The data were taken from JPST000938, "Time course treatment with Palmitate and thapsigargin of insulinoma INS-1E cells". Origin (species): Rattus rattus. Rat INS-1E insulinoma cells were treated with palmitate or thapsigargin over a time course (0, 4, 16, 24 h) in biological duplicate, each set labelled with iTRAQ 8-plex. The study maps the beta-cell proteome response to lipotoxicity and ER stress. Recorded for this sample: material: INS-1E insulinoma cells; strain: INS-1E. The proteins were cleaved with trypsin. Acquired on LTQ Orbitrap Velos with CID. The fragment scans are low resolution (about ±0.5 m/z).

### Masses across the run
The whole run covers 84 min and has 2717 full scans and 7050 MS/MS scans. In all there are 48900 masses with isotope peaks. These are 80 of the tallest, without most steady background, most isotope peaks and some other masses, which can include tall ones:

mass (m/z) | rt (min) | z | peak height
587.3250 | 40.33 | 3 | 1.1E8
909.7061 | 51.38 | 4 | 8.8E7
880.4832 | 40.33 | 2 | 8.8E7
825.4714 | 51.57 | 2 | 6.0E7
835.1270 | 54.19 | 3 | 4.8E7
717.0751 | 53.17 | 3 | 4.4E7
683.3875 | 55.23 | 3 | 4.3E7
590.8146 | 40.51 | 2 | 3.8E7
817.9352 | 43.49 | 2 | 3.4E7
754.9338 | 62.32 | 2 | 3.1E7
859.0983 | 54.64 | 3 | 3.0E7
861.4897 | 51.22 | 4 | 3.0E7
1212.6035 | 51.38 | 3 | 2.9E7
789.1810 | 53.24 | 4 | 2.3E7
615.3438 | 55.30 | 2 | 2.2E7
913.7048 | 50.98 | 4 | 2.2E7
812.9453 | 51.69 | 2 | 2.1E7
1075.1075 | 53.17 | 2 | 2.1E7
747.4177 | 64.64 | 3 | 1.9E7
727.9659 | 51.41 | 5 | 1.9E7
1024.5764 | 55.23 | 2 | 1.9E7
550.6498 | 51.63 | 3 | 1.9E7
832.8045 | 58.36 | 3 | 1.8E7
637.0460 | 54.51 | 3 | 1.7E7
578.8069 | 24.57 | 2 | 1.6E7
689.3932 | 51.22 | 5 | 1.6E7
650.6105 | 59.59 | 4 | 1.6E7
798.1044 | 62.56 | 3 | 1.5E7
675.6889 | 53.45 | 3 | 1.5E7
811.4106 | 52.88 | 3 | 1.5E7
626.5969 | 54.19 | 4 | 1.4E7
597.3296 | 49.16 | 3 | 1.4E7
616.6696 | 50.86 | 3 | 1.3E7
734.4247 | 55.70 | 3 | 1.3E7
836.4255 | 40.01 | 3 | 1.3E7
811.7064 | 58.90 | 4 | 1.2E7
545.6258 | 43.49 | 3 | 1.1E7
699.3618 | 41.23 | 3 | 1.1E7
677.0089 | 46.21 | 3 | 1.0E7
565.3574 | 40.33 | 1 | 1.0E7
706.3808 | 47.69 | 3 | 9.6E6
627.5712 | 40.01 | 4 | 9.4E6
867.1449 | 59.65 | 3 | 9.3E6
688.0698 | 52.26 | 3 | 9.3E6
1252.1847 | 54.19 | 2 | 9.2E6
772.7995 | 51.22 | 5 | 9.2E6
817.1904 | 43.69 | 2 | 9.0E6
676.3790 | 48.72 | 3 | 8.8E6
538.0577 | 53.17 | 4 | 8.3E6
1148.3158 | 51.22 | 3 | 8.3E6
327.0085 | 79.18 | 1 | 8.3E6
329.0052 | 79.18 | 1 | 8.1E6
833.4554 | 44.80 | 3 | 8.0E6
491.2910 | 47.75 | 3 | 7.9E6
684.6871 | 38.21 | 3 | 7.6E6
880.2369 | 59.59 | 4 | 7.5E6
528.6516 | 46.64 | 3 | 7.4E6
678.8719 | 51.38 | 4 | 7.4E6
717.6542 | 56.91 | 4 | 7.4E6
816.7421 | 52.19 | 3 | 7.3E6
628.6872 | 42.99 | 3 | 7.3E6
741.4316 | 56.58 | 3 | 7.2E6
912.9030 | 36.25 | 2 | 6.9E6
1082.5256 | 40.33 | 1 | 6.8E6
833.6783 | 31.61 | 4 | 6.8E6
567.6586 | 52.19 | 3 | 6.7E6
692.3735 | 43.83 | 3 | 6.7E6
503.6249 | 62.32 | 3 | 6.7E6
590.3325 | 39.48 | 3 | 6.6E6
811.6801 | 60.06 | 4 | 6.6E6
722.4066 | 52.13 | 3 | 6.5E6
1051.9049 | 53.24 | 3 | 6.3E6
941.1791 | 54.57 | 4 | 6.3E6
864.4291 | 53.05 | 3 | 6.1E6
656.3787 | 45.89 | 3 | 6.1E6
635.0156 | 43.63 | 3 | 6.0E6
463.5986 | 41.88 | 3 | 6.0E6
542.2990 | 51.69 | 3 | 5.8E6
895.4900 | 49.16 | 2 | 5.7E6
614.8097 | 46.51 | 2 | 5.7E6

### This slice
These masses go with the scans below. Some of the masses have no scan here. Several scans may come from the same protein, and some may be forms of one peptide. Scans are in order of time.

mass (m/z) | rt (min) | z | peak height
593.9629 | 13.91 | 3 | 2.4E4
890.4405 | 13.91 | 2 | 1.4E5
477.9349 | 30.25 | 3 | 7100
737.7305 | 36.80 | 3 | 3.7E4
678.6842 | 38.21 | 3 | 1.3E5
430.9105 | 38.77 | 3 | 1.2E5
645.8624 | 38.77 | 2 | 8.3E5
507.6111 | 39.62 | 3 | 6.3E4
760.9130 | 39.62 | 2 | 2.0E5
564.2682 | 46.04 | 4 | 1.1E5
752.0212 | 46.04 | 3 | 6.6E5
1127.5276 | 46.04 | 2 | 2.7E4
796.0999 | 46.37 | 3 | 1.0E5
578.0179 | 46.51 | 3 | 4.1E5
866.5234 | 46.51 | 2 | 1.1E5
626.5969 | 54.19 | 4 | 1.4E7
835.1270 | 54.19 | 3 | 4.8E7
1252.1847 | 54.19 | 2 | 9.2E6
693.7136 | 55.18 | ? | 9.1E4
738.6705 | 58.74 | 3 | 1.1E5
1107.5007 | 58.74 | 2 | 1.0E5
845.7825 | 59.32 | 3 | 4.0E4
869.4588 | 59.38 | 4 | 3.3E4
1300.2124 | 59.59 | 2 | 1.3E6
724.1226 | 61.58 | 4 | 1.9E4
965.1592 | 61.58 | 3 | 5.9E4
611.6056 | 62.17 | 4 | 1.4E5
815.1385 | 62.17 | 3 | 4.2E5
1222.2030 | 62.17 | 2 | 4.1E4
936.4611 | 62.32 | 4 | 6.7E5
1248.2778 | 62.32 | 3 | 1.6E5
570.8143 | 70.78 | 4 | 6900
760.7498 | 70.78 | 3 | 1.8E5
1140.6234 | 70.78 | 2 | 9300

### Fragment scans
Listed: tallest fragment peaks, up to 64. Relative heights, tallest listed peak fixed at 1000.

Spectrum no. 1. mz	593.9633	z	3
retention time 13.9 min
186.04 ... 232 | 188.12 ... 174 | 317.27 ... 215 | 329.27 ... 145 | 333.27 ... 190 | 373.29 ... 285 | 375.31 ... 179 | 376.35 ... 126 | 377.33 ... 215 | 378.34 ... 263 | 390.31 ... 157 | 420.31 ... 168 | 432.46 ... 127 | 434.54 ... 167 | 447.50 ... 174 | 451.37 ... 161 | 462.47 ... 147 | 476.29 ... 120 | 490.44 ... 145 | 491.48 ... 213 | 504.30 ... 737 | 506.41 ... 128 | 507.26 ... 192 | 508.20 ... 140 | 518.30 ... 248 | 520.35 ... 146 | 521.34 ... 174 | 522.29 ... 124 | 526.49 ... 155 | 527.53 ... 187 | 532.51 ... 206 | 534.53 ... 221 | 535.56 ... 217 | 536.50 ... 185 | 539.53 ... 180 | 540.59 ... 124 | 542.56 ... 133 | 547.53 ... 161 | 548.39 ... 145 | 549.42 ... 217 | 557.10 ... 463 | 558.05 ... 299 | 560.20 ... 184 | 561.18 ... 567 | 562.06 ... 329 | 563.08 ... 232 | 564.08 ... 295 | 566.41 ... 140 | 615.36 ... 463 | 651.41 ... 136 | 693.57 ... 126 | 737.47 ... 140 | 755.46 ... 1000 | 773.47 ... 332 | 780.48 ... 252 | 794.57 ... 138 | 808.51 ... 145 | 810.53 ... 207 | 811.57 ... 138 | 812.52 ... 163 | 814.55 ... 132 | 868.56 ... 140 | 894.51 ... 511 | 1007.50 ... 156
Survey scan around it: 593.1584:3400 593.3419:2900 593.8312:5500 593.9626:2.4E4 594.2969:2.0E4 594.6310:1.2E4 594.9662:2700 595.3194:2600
Marked peaks: 390.31 y3 +QSR, 518.30 y4 +Q, 615.36 y5 +P, 773.47 y7 +GT, 507.26 b2 +[iTRAQ8plex]-SD, 651.41 b4 +GS, 780.48 b5 +E, 894.51 b6 +N, 1007.50 b7 +L, 504.30 b7(2+)
Top hit: [iTRAQ8plex]-SDGSENLGTPQQSR [99%]

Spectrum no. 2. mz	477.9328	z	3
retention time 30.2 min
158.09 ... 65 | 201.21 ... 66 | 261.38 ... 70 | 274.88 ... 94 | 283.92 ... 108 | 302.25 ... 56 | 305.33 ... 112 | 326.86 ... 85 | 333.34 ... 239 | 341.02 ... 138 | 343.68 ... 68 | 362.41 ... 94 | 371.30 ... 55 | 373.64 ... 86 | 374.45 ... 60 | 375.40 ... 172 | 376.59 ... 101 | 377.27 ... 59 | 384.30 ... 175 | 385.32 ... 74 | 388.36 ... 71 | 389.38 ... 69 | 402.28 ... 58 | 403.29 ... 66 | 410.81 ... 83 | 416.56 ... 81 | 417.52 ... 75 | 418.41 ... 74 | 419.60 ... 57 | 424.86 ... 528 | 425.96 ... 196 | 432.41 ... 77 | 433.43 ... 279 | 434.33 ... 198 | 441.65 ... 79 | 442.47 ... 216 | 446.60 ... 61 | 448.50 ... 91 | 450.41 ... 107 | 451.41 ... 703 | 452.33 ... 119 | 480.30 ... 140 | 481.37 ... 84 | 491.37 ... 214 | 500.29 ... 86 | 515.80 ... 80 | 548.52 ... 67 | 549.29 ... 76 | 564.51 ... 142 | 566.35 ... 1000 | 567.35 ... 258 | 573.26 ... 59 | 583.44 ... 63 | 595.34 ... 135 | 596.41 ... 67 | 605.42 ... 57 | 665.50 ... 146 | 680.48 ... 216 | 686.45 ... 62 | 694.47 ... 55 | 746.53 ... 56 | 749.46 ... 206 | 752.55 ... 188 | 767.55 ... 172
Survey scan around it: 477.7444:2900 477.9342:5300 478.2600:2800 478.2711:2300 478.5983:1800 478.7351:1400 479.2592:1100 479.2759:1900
Marked peaks: 451.41 y1 +K[iTRAQ8plex], 566.35 y2 +D, 283.92 y2(2+), 665.50 y3 +V, 333.34 y3(2+), 752.55 y4 +S, 680.48 b3 +[iTRAQ8plex]-M[Oxidation]DL, 767.55 b4 +S, 384.30 b4(2+), 548.52 y2-H2O, 749.46 b4-H2O, 375.40 b4-H2O(2+), 433.43 y5(2+) or y1-H2O
Top hit: [iTRAQ8plex]-M[Oxidation]DLSVDK[iTRAQ8plex] [90%]

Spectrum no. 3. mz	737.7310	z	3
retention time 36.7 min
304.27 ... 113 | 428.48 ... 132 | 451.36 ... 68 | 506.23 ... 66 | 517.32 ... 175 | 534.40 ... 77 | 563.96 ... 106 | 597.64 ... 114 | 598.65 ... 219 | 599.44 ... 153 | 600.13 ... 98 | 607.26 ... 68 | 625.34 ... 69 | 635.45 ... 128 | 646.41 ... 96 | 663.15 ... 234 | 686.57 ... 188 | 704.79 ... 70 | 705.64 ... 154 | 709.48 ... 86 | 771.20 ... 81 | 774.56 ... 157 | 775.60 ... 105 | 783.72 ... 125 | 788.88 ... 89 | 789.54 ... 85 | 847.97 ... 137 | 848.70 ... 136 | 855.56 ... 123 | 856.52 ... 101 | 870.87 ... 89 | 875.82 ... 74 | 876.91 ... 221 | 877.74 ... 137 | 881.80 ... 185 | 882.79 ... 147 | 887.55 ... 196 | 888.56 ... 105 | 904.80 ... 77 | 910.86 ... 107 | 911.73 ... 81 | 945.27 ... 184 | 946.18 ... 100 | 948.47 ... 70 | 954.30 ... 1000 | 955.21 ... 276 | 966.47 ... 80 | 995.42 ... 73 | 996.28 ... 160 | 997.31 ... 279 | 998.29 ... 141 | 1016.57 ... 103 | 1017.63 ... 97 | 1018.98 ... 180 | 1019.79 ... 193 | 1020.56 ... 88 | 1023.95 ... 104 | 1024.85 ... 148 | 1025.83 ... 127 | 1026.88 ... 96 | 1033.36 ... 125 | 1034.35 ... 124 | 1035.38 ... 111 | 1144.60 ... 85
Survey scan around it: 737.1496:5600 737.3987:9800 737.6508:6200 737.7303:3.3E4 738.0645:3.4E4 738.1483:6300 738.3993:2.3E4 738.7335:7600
Marked peaks: 517.32 y4, 646.41 y5 +E, 774.56 y6 +Q, 887.55 y7 +L, 1016.57 y8 +E, 1144.60 y9 +Q, 788.88 y10(2+) +K[iTRAQ8plex], 910.86 y12(2+) +NE, 506.23 b2 +[iTRAQ8plex]-SN, 635.45 b3 +E, 534.40 b4(2+) +K[iTRAQ8plex], 598.65 b5(2+) +Q, 663.15 b6(2+) +E, 783.72 b8(2+) +LQ, 847.97 b9(2+) +E, 904.80 b10(2+) +L, 1018.98 b12(2+) +ND, 888.56 y7+i
Top hit: [iTRAQ8plex]-SNEK[iTRAQ8plex]QELQELNDR [99%]

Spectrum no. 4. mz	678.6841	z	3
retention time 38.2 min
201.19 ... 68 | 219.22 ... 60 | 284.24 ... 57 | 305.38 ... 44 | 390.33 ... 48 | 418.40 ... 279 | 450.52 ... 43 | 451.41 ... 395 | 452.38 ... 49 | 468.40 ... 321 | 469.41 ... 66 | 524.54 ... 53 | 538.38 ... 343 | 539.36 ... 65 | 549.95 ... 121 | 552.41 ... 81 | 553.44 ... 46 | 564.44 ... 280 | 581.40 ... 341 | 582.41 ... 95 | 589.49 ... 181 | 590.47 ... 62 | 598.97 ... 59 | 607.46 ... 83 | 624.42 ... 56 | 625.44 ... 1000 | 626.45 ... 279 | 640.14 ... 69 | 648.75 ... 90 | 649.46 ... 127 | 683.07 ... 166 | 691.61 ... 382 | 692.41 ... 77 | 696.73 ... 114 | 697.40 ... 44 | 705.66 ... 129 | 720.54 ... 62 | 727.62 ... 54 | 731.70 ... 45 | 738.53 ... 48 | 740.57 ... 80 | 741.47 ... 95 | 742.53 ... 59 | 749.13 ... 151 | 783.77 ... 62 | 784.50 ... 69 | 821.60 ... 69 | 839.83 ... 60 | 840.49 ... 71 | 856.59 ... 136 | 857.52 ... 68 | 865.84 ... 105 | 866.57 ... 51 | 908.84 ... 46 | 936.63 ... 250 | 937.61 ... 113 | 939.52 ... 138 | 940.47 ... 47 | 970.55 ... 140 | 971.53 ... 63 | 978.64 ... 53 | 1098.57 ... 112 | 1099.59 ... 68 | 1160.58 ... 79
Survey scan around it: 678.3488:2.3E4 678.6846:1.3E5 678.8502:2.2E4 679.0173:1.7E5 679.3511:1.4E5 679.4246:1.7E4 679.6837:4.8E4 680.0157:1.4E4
Marked peaks: 451.41 y1 +K[iTRAQ8plex], 538.38 y2 +S, 625.44 y3 +S, 738.53 y4 +I, 936.63 y6 +D[Dehydrated]T, 727.62 y10(2+), 468.40 b1 +[iTRAQ8plex]-Y, 581.40 b2 +I, 741.47 b3 +C[Carbamidomethyl], 856.59 b4 +D, 970.55 b5 +N, 1098.57 b6 +Q, 549.95 b6(2+), 648.75 b8(2+) +D[Dehydrated]T, 705.66 b9(2+) +I, 749.13 b10(2+) +S, 607.46 y3-H2O, 720.54 y4-H2O, 821.60 y5-H2O, 564.44 b2-NH3, 589.49 b7-H2O(2+), 452.38 y1+i, 469.41 b1+i, 539.36 y2+i, 582.41 b2+i, 626.45 y3+i, 742.53 b3+i, 857.52 b4+i, 937.61 y6+i, 971.53 b5+i, 1099.59 b6+i
Top hit: [iTRAQ8plex]-YIC[Carbamidomethyl]DNQD[Dehydrated]TISSK[iTRAQ8plex] [45%]; alternatively [iTRAQ8plex]-YIC[Carbamidomethyl]DNQDT[Dehydrated]ISSK[iTRAQ8plex] [40%]
These differ only in where the modification sits.

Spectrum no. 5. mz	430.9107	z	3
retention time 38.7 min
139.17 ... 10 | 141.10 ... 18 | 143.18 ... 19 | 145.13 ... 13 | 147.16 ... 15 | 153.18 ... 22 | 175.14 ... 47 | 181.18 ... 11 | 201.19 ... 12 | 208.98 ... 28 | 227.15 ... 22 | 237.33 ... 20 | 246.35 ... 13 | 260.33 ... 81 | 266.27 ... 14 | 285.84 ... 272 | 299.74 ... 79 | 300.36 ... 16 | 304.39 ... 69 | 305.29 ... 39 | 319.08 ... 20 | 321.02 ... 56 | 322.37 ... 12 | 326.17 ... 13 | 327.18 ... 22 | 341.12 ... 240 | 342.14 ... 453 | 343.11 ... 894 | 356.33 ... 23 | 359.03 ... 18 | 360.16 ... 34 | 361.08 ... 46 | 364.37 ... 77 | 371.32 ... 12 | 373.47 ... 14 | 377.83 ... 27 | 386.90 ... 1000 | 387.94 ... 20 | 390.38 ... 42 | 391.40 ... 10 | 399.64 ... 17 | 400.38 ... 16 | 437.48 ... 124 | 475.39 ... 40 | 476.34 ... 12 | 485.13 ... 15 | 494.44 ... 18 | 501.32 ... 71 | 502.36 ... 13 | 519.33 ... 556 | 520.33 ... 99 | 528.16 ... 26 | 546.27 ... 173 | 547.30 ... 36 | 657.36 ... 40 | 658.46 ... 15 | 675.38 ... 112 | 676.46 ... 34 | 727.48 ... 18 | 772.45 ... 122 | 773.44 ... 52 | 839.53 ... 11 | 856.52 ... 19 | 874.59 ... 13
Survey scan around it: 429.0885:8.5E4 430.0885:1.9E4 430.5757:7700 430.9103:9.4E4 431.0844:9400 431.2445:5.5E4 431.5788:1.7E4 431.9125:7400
Marked peaks: 175.14 y1 +R, 546.27 y4 +EIE, 675.38 y5 +E, 772.45 y6 +P, 386.90 y6(2+), 437.48 y7(2+) +T, 519.33 b2 +[iTRAQ8plex]-LT, 260.33 b2(2+), 657.36 y5-H2O, 377.83 y6-H2O(2+), 501.32 b2-H2O, 364.37 b4-H2O(2+), 390.38 a1, 502.36 b2-H2O+i, 520.33 b2+i, 547.30 y4+i, 658.46 y5-H2O+i, 676.46 y5+i, 773.44 y6+i
Top hit: [iTRAQ8plex]-LTPEEIER [99%]

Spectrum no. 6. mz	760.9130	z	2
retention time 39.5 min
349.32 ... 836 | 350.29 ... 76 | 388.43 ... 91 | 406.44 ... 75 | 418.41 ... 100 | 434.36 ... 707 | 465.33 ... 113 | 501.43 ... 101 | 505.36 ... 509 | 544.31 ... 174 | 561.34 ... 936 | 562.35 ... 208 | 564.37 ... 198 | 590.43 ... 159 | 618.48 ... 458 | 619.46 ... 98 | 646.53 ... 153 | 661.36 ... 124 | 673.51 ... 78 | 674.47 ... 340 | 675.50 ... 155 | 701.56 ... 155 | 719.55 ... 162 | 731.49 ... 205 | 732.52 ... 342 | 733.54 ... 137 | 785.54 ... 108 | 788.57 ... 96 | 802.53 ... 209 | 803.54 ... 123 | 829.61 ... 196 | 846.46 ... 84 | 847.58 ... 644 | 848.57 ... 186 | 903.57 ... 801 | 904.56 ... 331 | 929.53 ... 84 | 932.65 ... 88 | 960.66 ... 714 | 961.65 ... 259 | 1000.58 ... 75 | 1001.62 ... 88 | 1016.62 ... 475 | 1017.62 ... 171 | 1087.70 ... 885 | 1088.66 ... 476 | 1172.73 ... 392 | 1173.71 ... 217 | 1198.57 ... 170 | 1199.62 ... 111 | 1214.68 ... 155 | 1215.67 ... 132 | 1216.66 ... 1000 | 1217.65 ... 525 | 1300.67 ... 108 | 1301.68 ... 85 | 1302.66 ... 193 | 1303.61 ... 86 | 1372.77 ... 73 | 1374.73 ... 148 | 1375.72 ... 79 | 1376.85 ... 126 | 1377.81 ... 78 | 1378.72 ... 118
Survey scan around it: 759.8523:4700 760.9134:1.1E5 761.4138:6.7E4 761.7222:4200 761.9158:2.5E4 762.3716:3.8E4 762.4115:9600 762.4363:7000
Marked peaks: 349.32 y3 +SSR, 561.34 y5 +PD, 674.47 y6 +I, 802.53 y7 +Q, 903.57 y8 +T, 1016.62 y9 +L, 1087.70 y10 +A, 434.36 b1 +[iTRAQ8plex]-E, 505.36 b2 +A, 618.48 b3 +L, 719.55 b4 +T, 847.58 b5 +Q, 960.66 b6 +I, 1172.73 b8 +PD, 701.56 b4-H2O, 829.61 b5-H2O, 406.44 a1, 590.43 a3, 932.65 a6, 544.31 y5-NH3 or y10(2+), 350.29 y3+i, 562.35 y5+i, 619.46 b3+i, 675.50 y6+i, 803.54 y7+i, 848.57 b5+i, 904.56 y8+i, 961.65 b6+i, 1017.62 y9+i, 1088.66 y10+i, 1173.71 b8+i
Top hit: [iTRAQ8plex]-EALTQIPDSSR [99%]

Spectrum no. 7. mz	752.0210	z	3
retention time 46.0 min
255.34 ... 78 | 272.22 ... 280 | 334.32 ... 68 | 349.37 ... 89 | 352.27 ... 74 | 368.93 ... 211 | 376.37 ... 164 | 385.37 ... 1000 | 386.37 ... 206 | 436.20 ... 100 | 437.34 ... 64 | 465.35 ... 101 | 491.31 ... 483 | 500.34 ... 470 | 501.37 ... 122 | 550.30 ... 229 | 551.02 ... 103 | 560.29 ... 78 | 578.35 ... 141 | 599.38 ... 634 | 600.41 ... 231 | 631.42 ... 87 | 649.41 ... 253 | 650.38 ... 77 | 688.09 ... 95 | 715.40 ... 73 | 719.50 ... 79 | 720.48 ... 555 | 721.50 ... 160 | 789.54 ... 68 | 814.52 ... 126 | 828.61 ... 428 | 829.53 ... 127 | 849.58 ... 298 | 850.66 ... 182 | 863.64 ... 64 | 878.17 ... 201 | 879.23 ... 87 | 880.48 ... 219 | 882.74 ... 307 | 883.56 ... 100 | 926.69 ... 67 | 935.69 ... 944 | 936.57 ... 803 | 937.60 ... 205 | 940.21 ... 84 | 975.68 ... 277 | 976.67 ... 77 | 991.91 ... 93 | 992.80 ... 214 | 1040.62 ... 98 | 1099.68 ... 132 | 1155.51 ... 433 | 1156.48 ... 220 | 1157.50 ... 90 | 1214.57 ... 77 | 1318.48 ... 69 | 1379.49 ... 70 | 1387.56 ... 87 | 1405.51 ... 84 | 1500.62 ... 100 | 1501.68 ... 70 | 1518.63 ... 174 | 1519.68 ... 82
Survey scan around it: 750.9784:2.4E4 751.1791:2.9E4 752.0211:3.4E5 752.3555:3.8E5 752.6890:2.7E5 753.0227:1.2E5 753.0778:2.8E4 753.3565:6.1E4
Marked peaks: 272.22 y2 +PR, 385.37 y3 +I, 500.34 y4 +D, 599.38 y5 +V, 368.93 y6(2+) +H, 849.58 y7 +L, 1099.68 y9 +YS, 1214.57 y10 +D, 688.09 y11(2+) +C[Carbamidomethyl], 882.74 y15(2+), 940.21 y16(2+) +D, 376.37 b1 +[iTRAQ8plex]-A, 491.31 b2 +D, 578.35 b3 +S, 649.41 b4 +A, 720.48 b5 +A, 880.48 b6 +C[Carbamidomethyl], 1155.51 b8 +C[Carbamidomethyl]D, 1318.48 b9 +Y, 1405.51 b10 +S, 1518.63 b11 +L, 828.61 b12(2+) +H, 878.17 b13(2+) +V, 935.69 b14(2+) +D, 991.91 b15(2+) +I, 719.50 y6-NH3, 560.29 b3-H2O, 631.42 b4-H2O, 1387.56 b10-H2O, 926.69 b14-H2O(2+), 550.30 y9(2+) or a3, 1040.62 b16(2+) or b7, 386.37 y3+i, 501.37 y4+i, 600.41 y5+i, 650.38 b4+i, 721.50 b5+i, 850.66 y7+i, 1156.48 b8+i, 1519.68 b11+i
Top hit: [iTRAQ8plex]-ADSAAC[Carbamidomethyl]C[Carbamidomethyl]DYSLHVDIPR [99%]

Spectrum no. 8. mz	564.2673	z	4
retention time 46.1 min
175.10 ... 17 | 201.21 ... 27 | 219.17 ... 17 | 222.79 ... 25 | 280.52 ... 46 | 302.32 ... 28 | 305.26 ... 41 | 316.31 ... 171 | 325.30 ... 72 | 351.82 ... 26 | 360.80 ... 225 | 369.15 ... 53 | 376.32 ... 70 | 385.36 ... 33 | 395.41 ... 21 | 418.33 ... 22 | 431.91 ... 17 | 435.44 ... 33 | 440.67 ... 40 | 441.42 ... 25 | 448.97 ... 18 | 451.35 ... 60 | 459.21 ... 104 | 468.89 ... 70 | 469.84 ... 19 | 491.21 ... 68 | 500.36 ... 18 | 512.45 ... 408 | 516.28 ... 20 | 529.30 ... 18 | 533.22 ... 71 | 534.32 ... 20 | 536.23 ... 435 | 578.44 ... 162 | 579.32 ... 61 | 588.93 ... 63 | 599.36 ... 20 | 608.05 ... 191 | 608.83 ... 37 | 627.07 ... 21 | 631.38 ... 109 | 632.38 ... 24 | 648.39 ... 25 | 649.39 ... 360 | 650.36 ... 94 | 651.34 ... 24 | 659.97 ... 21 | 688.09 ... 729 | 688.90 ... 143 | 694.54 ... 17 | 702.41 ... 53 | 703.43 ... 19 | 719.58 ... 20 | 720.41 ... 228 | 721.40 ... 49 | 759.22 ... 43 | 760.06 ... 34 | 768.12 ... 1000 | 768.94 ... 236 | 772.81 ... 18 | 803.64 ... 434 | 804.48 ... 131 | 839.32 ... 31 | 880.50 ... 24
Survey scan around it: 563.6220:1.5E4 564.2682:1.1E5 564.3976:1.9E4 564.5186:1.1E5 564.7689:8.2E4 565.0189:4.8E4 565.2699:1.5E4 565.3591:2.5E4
Same neutral mass as scan 7, in a different charge state and at about the same time. The peaks in common include scan 7's b1, b4, b5, b6, y3, y4 and y11(2+).
Marked peaks: 385.36 y3 +IPR, 500.36 y4 +D, 468.89 y8(2+), 608.05 y10(2+) +DY, 688.09 y11(2+) +C[Carbamidomethyl], 459.21 y11(3+), 768.12 y12(2+) +C[Carbamidomethyl], 512.45 y12(3+), 803.64 y13(2+) +A, 536.23 y13(3+), 376.32 b1 +[iTRAQ8plex]-A, 649.39 b4 +DSA, 720.41 b5 +A, 360.80 b5(2+), 880.50 b6 +C[Carbamidomethyl], 659.97 b9(2+) +C[Carbamidomethyl]DY, 631.38 b4-H2O, 702.41 b5-H2O, 578.44 b3 or b8(2+), 632.38 b4-H2O+i, 650.36 b4+i, 703.43 b5-H2O+i, 721.40 b5+i
Top hit: [iTRAQ8plex]-ADSAAC[Carbamidomethyl]C[Carbamidomethyl]DYSLHVDIPR [99%]

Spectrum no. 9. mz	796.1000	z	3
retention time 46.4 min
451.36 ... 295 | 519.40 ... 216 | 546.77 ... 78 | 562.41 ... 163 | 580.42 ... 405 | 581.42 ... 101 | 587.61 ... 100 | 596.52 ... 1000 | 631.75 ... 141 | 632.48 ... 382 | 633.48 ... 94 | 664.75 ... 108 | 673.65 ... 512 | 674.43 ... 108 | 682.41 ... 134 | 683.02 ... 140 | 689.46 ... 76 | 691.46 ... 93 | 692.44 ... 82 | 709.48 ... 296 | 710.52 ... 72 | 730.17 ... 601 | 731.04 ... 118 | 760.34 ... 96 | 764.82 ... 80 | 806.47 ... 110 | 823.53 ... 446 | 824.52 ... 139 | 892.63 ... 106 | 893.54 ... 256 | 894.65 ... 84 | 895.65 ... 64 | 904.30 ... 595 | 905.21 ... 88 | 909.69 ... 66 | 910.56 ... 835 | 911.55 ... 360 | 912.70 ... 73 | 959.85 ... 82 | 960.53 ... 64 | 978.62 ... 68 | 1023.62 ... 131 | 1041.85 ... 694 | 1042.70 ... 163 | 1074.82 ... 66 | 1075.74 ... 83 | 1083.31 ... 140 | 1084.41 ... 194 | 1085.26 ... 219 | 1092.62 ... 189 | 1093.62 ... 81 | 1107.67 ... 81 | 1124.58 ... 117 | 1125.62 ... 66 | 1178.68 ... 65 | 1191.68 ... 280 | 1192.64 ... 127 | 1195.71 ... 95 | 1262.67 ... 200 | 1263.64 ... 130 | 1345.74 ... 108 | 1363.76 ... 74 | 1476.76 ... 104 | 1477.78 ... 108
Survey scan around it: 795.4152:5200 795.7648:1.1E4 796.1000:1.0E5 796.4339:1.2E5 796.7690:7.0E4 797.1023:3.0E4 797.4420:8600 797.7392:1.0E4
Marked peaks: 451.36 y1 +K[iTRAQ8plex], 580.42 y2 +E, 709.48 y3 +E, 823.53 y4 +N, 910.56 y5 +S, 1023.62 y6 +L, 1124.58 y7 +T, 1195.71 y8 +A, 519.40 b2 +[iTRAQ8plex]-TI, 632.48 b3 +L, 689.46 b4 +G, 978.62 b7 +SSD, 1092.62 b8 +N, 546.77 b8(2+), 1191.68 b9 +V, 596.52 b9(2+), 1262.67 b10 +A, 1363.76 b11 +T, 682.41 b11(2+), 1476.76 b12 +L, 904.30 b15(2+) +SNE, 562.41 y2-H2O, 691.46 y3-H2O, 893.54 y5-NH3, 1107.67 y7-NH3, 1178.68 y8-NH3, 960.53 b7-H2O, 587.61 b9-H2O(2+), 1345.74 b11-H2O, 673.65 b11-H2O(2+), 730.17 b12-H2O(2+), 581.42 y2+i, 633.48 b3+i, 710.52 y3+i, 824.52 y4+i, 894.65 y5-NH3+i, 911.55 y5+i, 1093.62 b8+i, 1125.62 y7+i, 1192.64 b9+i, 1263.64 b10+i, 1477.78 b12+i
Top hit: [iTRAQ8plex]-TILGSSDNVATLSNEEK[iTRAQ8plex] [99%]

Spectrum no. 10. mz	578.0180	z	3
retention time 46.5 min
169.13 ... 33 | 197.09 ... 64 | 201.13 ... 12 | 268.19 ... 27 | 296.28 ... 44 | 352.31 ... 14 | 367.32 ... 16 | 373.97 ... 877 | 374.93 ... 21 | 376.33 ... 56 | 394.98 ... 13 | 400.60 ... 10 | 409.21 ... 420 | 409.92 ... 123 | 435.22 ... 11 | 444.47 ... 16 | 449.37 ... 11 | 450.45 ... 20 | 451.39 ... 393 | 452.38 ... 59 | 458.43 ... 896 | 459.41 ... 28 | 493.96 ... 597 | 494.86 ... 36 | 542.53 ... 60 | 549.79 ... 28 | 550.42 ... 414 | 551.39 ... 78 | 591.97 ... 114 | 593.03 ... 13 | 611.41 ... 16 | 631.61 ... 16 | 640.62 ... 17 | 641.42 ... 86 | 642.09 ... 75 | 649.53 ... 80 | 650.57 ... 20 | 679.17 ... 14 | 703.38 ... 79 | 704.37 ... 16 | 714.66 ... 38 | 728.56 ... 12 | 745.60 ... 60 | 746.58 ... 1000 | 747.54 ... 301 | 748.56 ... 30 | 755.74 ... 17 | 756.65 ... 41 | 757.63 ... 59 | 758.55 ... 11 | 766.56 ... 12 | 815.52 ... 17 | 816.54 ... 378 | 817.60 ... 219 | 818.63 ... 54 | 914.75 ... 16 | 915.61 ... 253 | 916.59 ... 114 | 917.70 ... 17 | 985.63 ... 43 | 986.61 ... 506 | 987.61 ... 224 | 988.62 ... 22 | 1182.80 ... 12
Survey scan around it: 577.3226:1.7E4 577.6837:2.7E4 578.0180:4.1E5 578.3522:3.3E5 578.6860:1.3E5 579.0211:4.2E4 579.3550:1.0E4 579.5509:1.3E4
Marked peaks: 451.39 y1 +K[iTRAQ8plex], 550.42 y2 +V, 649.53 y3 +V, 746.58 y4 +P, 373.97 y4(2+), 376.33 b1 +[iTRAQ8plex]-A, 703.38 b4 +PDD, 816.54 b5 +L, 915.61 b6 +V, 458.43 b6(2+), 986.61 b7 +A, 493.96 b7(2+), 542.53 b8(2+) +P, 591.97 b9(2+) +V, 641.42 b10(2+) +V, 409.21 y5(2+) or b5(2+), 452.38 y1+i, 551.39 y2+i, 650.57 y3+i, 704.37 b4+i, 747.54 y4+i, 987.61 b7+i
Top hit: [iTRAQ8plex]-APDDLVAPVVK[iTRAQ8plex] [99%]

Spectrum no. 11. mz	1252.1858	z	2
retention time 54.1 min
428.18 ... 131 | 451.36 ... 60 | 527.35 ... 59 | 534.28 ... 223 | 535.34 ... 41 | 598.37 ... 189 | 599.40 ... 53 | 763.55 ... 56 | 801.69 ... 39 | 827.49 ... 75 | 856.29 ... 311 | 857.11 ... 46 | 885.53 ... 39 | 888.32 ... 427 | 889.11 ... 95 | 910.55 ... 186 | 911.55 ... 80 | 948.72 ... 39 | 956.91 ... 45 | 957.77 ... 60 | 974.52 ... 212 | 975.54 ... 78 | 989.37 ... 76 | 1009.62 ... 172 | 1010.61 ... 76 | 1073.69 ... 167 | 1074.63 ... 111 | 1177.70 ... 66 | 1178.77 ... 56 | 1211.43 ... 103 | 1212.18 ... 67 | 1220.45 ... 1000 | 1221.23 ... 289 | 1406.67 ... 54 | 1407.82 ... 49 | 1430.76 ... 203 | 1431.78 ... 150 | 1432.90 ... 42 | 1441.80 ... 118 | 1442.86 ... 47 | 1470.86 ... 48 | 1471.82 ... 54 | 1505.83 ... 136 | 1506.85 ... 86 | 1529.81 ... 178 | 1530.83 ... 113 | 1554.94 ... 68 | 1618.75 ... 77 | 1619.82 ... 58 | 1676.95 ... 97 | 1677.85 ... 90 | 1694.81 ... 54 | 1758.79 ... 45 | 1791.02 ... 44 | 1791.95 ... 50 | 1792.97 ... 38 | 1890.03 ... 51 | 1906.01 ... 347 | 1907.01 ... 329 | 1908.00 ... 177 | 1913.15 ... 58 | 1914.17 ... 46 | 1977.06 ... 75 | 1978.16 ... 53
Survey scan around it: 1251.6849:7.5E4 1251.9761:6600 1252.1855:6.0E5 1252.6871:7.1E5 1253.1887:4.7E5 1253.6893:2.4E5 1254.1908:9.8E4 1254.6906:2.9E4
Marked peaks: 451.36 y1 +K[iTRAQ8plex], 598.37 y2 +M[Oxidation], 827.49 y4 +ND, 974.52 y5 +F, 1073.69 y6 +V, 1505.83 y7 +K[iTRAQ8plex], 888.32 y10(2+) +GVI, 1890.03 y11 +D, 1977.06 y12 +S, 428.18 b5, 527.35 b6 +V, 885.53 b10, 1430.76 b12 +IK[iTRAQ8plex], 1529.81 b13 +V, 1676.95 b14 +F, 1791.02 b15 +N, 1906.01 b16 +D, 599.40 y2+i, 975.54 y5+i, 1074.63 y6+i, 1431.78 b12+i, 1506.85 y7+i, 1530.83 b13+i, 1677.85 b14+i, 1791.95 b15+i, 1907.01 b16+i, 1978.16 y12+i
Top hit: [Acetyl]-ASGVAVSDGVIK[iTRAQ8plex]VFNDM[Oxidation]K[iTRAQ8plex] [99%]

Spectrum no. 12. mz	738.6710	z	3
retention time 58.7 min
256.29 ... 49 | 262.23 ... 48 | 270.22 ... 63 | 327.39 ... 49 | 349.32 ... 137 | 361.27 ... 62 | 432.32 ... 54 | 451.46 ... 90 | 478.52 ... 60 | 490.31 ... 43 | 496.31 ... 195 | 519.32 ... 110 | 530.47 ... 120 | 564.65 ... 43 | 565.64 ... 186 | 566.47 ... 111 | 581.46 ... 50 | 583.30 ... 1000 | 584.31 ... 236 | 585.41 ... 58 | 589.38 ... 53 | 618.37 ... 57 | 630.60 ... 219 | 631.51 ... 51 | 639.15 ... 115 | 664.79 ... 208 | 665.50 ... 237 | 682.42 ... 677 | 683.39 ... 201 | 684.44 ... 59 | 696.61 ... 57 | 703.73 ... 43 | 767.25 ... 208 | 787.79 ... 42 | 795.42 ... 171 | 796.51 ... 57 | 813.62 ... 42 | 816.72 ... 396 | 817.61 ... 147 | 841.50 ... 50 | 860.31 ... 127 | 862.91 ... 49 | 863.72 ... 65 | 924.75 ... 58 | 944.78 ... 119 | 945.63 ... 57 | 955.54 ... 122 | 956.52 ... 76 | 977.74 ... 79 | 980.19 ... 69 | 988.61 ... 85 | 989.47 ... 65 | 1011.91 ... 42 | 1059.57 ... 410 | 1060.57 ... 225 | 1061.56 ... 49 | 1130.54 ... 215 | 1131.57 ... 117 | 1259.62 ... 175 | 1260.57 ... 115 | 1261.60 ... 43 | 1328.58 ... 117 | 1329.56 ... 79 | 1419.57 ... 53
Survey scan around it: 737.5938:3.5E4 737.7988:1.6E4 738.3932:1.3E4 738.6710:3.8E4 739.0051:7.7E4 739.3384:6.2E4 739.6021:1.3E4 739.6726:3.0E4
Marked peaks: 262.23 y2 +SR, 349.32 y3 +S, 496.31 y4 +M[Oxidation], 583.30 y5 +S, 682.42 y6 +V, 795.42 y7 +L, 955.54 y8 +C[Carbamidomethyl], 813.62 y14(2+), 862.91 y15(2+) +V, 944.78 y16(2+) +Y, 980.19 y17(2+) +A, 256.29 b3 +[Acetyl]-AAA, 327.39 b4 +A, 490.31 b5 +Y, 589.38 b6 +V, 841.50 b8 +DH, 988.61 b9 +F, 1059.57 b10 +A, 530.47 b10(2+), 1130.54 b11 +A, 565.64 b11(2+), 1259.62 b12 +E, 630.60 b12(2+), 1419.57 b13 +C[Carbamidomethyl], 767.25 b14(2+) +L, 816.72 b15(2+) +V, 860.31 b16(2+) +S, 584.31 y5+i, 683.39 y6+i, 796.51 y7+i, 956.52 y8+i, 989.47 b9+i, 1060.57 b10+i, 1131.57 b11+i, 1260.57 b12+i
Top hit: [Acetyl]-AAAAYVDHFAAEC[Carbamidomethyl]LVSM[Oxidation]SSR [99%]

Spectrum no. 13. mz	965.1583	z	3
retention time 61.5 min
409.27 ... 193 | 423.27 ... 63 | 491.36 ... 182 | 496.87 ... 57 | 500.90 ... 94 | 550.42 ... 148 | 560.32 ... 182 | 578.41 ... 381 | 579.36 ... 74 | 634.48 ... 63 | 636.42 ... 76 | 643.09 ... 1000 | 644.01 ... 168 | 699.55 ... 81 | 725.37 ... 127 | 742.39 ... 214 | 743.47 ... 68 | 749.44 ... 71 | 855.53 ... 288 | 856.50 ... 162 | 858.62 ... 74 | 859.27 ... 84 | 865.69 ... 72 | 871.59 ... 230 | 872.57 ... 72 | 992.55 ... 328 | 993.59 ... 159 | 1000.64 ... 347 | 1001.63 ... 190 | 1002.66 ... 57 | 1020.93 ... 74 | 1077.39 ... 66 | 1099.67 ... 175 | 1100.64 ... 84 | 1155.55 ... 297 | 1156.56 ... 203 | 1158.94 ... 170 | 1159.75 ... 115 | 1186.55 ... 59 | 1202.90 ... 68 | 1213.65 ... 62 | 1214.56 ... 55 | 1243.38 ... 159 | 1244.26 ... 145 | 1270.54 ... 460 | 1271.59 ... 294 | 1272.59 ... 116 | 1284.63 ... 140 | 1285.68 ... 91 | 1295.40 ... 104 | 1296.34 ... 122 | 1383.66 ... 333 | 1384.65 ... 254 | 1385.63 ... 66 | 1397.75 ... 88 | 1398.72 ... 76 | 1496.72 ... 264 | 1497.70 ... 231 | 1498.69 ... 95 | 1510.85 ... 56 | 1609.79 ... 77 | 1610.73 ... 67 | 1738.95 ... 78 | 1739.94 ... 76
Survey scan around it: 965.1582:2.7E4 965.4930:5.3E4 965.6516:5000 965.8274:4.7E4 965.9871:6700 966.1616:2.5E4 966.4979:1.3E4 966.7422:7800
Marked peaks: 409.27 y3 +YAR, 742.39 y5 +W[Dioxidation]D, 855.53 y6 +L, 992.55 y7 +H, 496.87 y7(2+), 1155.55 y8 +Y, 1270.54 y9 +D, 1383.66 y10 +L, 1496.72 y11 +L, 1609.79 y12 +I, 1158.94 y19(2+), 491.36 b2 +[iTRAQ8plex]-GE, 578.41 b3 +S, 871.59 b6 +PPV, 1000.64 b7 +E, 500.90 b7(2+), 1099.67 b8 +V, 1213.65 b9 +N, 1284.63 b10 +A, 643.09 b10(2+), 1397.75 b11 +I, 699.55 b11(2+), 1510.85 b12 +L, 1738.95 b14 +LD, 1243.38 b19(2+), 725.37 y5-NH3, 560.32 b3-H2O, 550.42 a3, 579.36 b3+i, 743.47 y5+i, 856.50 y6+i, 872.57 b6+i, 993.59 y7+i, 1001.63 b7+i, 1100.64 b8+i, 1156.56 y8+i, 1214.56 b9+i, 1271.59 y9+i, 1285.68 b10+i, 1384.65 y10+i, 1398.72 b11+i, 1497.70 y11+i, 1610.73 y12+i, 1739.94 b14+i
Top hit: [iTRAQ8plex]-GESPPVEVNAILLDYHLW[Dioxidation]DYAR [85%]

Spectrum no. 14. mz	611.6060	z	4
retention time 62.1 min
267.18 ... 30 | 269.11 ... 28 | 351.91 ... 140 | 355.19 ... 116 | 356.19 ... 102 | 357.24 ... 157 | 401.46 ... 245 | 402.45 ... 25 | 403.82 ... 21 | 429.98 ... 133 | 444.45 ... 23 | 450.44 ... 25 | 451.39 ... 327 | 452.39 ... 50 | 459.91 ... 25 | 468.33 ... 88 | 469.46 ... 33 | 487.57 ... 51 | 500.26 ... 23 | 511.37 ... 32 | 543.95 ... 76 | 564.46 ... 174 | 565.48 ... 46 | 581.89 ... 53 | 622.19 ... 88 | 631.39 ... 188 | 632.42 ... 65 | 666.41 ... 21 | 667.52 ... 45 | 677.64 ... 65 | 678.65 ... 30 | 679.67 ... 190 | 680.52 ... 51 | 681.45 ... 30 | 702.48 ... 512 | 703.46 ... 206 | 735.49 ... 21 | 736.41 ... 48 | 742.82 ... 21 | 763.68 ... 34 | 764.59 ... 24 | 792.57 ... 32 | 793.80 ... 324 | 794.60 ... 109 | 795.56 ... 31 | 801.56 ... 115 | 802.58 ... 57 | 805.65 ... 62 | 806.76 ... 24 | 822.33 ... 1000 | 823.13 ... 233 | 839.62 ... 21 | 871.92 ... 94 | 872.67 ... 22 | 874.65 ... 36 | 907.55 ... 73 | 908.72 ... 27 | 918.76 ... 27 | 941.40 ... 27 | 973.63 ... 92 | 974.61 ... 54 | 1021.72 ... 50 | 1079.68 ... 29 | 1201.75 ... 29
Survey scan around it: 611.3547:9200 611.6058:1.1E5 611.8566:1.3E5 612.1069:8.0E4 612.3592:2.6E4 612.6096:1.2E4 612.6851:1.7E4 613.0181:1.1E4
Marked peaks: 451.39 y1 +K[iTRAQ8plex], 564.46 y2 +L, 677.64 y3 +L, 805.65 y4 +Q, 918.76 y5 +I, 459.91 y5(2+), 622.19 y8(2+) +PQV, 679.67 y9(2+) +D, 793.80 y11(2+) +DI, 822.33 y12(2+) +G, 871.92 y13(2+) +V, 468.33 b1 +[iTRAQ8plex]-Y, 631.39 b2 +Y, 702.48 b3 +A, 351.91 b3(2+), 801.56 b4 +V, 401.46 b4(2+), 429.98 b5(2+) +G, 973.63 b6 +D, 1201.75 b8 +ID, 452.39 y1+i, 469.46 b1+i, 565.48 y2+i, 632.42 b2+i, 678.65 y3+i, 703.46 b3+i, 802.58 b4+i, 806.76 y4+i, 974.61 b6+i
Top hit: [iTRAQ8plex]-YYAVGDIDPQVIQLLK[iTRAQ8plex] [99%]

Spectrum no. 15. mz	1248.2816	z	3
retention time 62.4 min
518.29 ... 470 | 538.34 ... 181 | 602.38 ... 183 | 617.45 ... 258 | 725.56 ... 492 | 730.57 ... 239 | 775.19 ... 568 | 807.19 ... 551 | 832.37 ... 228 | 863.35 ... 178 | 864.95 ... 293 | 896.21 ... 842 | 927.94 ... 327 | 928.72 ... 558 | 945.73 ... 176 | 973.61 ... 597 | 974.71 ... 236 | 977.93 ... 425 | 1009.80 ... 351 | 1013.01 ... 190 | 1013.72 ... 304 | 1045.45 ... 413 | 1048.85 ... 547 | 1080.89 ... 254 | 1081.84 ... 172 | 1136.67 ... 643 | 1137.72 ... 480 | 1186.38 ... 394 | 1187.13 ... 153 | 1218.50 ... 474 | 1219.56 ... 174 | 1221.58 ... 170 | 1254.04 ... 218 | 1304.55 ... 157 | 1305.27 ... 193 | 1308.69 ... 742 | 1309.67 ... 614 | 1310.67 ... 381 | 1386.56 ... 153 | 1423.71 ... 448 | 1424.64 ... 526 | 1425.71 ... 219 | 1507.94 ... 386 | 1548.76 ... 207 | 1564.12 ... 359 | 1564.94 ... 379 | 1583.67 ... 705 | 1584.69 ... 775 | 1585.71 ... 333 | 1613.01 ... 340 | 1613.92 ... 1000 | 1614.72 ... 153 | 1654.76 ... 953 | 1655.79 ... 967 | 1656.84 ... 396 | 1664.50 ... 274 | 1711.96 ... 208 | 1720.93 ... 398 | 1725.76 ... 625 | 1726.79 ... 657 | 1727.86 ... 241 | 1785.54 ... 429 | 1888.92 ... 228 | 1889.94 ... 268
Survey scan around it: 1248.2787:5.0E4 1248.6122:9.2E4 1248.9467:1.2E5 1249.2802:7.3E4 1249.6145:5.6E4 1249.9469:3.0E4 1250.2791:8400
Marked peaks: 518.29 y4, 617.45 y5 +V, 730.57 y6 +I, 973.61 y8 +NE, 1136.67 y9 +Y, 1308.69 y11 +AT, 1423.71 y12 +D, 1583.67 y13 +C[Carbamidomethyl], 1654.76 y14 +A, 1725.76 y15 +A, 1888.92 y16 +Y, 1048.85 y24(3+), 602.38 b5(2+), 807.19 b8(2+) +FYV, 927.94 b10(2+) +IE, 1080.89 b13(2+) +YAA, 1218.50 b15(2+) +C[Carbamidomethyl]D, 1254.04 b16(2+) +A, 1304.55 b17(2+) +T, 863.35 y15(2+) or b9(2+), 1009.80 y17(2+) or b11(2+), 974.71 y8+i, 1137.72 y9+i, 1309.67 y11+i, 1584.69 y13+i, 1655.79 y14+i, 1726.79 y15+i, 1889.94 y16+i
Top hit: [iTRAQ8plex]-M[Oxidation]M[Oxidation]K[iTRAQ8plex]GDFYVIEYAAC[Carbamidomethyl]DATYNEIVTLER [99%]

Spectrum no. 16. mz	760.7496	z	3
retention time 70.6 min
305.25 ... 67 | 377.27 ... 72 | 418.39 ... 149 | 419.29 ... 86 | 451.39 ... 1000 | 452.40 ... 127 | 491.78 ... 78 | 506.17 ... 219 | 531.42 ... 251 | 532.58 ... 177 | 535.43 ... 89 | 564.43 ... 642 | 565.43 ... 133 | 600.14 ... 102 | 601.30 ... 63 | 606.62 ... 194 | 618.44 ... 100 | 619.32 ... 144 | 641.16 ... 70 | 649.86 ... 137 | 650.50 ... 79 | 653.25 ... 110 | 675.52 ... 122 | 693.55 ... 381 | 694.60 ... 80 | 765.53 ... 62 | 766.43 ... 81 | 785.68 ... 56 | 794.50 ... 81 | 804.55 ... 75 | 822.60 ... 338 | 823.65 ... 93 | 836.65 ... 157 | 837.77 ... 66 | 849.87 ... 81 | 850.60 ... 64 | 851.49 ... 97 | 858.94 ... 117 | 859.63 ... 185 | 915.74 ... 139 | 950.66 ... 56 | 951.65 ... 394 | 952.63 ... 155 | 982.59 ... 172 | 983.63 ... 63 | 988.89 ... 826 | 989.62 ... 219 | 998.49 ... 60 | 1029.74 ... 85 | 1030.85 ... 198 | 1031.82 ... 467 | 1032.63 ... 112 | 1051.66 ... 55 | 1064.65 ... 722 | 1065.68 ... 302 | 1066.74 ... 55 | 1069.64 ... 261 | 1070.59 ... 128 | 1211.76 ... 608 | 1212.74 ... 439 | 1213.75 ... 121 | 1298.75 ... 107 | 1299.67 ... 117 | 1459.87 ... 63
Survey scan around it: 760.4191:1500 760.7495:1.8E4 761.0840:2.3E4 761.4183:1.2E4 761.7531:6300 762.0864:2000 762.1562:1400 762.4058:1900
Marked peaks: 451.39 y1 +K[iTRAQ8plex], 564.43 y2 +L, 693.55 y3 +E, 822.60 y4 +E, 982.59 y5 +C[Carbamidomethyl], 491.78 y5(2+), 1069.64 y6 +S, 535.43 y6(2+), 418.39 b1 +[iTRAQ8plex]-L, 531.42 b2 +L, 618.44 b3 +S, 765.53 b4 +F, 836.65 b5 +A, 951.65 b6 +D, 1064.65 b7 +L, 1211.76 b8 +F, 606.62 b8(2+), 1298.75 b9 +S, 649.86 b9(2+), 794.50 b11(2+) +C[Carbamidomethyl]E, 858.94 b12(2+) +E, 915.74 b13(2+) +L, 675.52 y3-H2O, 804.55 y4-H2O, 1051.66 y6-H2O, 641.16 b9-H2O(2+), 785.68 b11-H2O(2+), 452.40 y1+i, 565.43 y2+i, 694.60 y3+i, 823.65 y4+i, 837.77 b5+i, 952.63 b6+i, 983.63 y5+i, 1065.68 b7+i, 1070.59 y6+i, 1212.74 b8+i
Top hit: [iTRAQ8plex]-LLSFADLFSC[Carbamidomethyl]EELK[iTRAQ8plex] [99%]

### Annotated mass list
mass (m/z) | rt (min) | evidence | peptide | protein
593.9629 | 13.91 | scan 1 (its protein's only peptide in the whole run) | [iTRAQ8plex]-SDGSENLGTPQQSR | Pcm1 (rests on one peptide)
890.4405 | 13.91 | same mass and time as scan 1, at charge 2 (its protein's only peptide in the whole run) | [iTRAQ8plex]-SDGSENLGTPQQSR | Pcm1 (rests on one peptide)
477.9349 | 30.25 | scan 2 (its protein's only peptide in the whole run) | [iTRAQ8plex]-M[Oxidation]DLSVDK[iTRAQ8plex] | Tnrc6b (rests on one peptide)
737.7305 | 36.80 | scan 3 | [iTRAQ8plex]-SNEK[iTRAQ8plex]QELQELNDR | Prph
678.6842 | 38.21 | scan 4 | [iTRAQ8plex]-YIC[Carbamidomethyl]DNQD[Dehydrated]TISSK[iTRAQ8plex] (site uncertain) | ALB of Bos taurus, a contaminant
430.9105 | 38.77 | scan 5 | [iTRAQ8plex]-LTPEEIER | Hspa5
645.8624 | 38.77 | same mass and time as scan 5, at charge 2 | [iTRAQ8plex]-LTPEEIER | Hspa5
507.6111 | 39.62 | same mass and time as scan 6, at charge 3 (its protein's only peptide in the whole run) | [iTRAQ8plex]-EALTQIPDSSR | Nup160 (rests on one peptide)
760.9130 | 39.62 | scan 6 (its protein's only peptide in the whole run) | [iTRAQ8plex]-EALTQIPDSSR | Nup160 (rests on one peptide)
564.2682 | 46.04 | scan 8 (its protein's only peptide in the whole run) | [iTRAQ8plex]-ADSAAC[Carbamidomethyl]C[Carbamidomethyl]DYSLHVDIPR | Dpysl4 (rests on one peptide)
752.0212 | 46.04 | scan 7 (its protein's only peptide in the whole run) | [iTRAQ8plex]-ADSAAC[Carbamidomethyl]C[Carbamidomethyl]DYSLHVDIPR | Dpysl4 (rests on one peptide)
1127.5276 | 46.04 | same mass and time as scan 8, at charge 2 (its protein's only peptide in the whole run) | [iTRAQ8plex]-ADSAAC[Carbamidomethyl]C[Carbamidomethyl]DYSLHVDIPR | Dpysl4 (rests on one peptide)
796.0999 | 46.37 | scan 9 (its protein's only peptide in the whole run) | [iTRAQ8plex]-TILGSSDNVATLSNEEK[iTRAQ8plex] | Fam169a (rests on one peptide)
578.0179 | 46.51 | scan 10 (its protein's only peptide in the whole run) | [iTRAQ8plex]-APDDLVAPVVK[iTRAQ8plex] | Prpf4 (rests on one peptide)
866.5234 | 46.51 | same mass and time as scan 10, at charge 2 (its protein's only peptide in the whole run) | [iTRAQ8plex]-APDDLVAPVVK[iTRAQ8plex] | Prpf4 (rests on one peptide)
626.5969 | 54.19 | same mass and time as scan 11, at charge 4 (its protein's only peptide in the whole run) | [Acetyl]-ASGVAVSDGVIK[iTRAQ8plex]VFNDM[Oxidation]K[iTRAQ8plex] | Cfl1 (rests on one peptide)
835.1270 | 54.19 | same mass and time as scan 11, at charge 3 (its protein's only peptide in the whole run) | [Acetyl]-ASGVAVSDGVIK[iTRAQ8plex]VFNDM[Oxidation]K[iTRAQ8plex] | Cfl1 (rests on one peptide)
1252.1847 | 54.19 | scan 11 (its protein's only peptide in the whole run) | [Acetyl]-ASGVAVSDGVIK[iTRAQ8plex]VFNDM[Oxidation]K[iTRAQ8plex] | Cfl1 (rests on one peptide)
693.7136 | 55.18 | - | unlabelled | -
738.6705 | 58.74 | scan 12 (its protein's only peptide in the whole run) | [Acetyl]-AAAAYVDHFAAEC[Carbamidomethyl]LVSM[Oxidation]SSR | Klf13 (rests on one peptide)
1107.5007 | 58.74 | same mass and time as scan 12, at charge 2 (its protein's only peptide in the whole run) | [Acetyl]-AAAAYVDHFAAEC[Carbamidomethyl]LVSM[Oxidation]SSR | Klf13 (rests on one peptide)
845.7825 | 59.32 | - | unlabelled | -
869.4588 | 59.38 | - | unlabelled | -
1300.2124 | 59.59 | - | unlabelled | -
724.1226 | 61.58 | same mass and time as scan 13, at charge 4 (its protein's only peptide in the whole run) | [iTRAQ8plex]-GESPPVEVNAILLDYHLW[Dioxidation]DYAR | Qng1 (rests on one peptide)
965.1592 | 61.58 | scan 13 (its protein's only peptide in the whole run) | [iTRAQ8plex]-GESPPVEVNAILLDYHLW[Dioxidation]DYAR | Qng1 (rests on one peptide)
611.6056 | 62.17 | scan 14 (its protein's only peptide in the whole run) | [iTRAQ8plex]-YYAVGDIDPQVIQLLK[iTRAQ8plex] | Paxip1 (rests on one peptide)
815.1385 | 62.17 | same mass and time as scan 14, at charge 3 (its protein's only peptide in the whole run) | [iTRAQ8plex]-YYAVGDIDPQVIQLLK[iTRAQ8plex] | Paxip1 (rests on one peptide)
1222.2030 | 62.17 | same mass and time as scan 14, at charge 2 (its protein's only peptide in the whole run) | [iTRAQ8plex]-YYAVGDIDPQVIQLLK[iTRAQ8plex] | Paxip1 (rests on one peptide)
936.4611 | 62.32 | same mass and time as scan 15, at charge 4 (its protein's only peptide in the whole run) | [iTRAQ8plex]-M[Oxidation]M[Oxidation]K[iTRAQ8plex]GDFYVIEYAAC[Carbamidomethyl]DATYNEIVTLER | Fxr2 (rests on one peptide)
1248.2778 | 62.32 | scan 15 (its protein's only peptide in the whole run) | [iTRAQ8plex]-M[Oxidation]M[Oxidation]K[iTRAQ8plex]GDFYVIEYAAC[Carbamidomethyl]DATYNEIVTLER | Fxr2 (rests on one peptide)
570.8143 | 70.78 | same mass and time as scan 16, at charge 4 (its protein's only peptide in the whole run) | [iTRAQ8plex]-LLSFADLFSC[Carbamidomethyl]EELK[iTRAQ8plex] | Kbtbd2 (rests on one peptide)
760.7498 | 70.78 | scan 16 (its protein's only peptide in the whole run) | [iTRAQ8plex]-LLSFADLFSC[Carbamidomethyl]EELK[iTRAQ8plex] | Kbtbd2 (rests on one peptide)
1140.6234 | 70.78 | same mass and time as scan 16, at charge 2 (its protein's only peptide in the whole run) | [iTRAQ8plex]-LLSFADLFSC[Carbamidomethyl]EELK[iTRAQ8plex] | Kbtbd2 (rests on one peptide)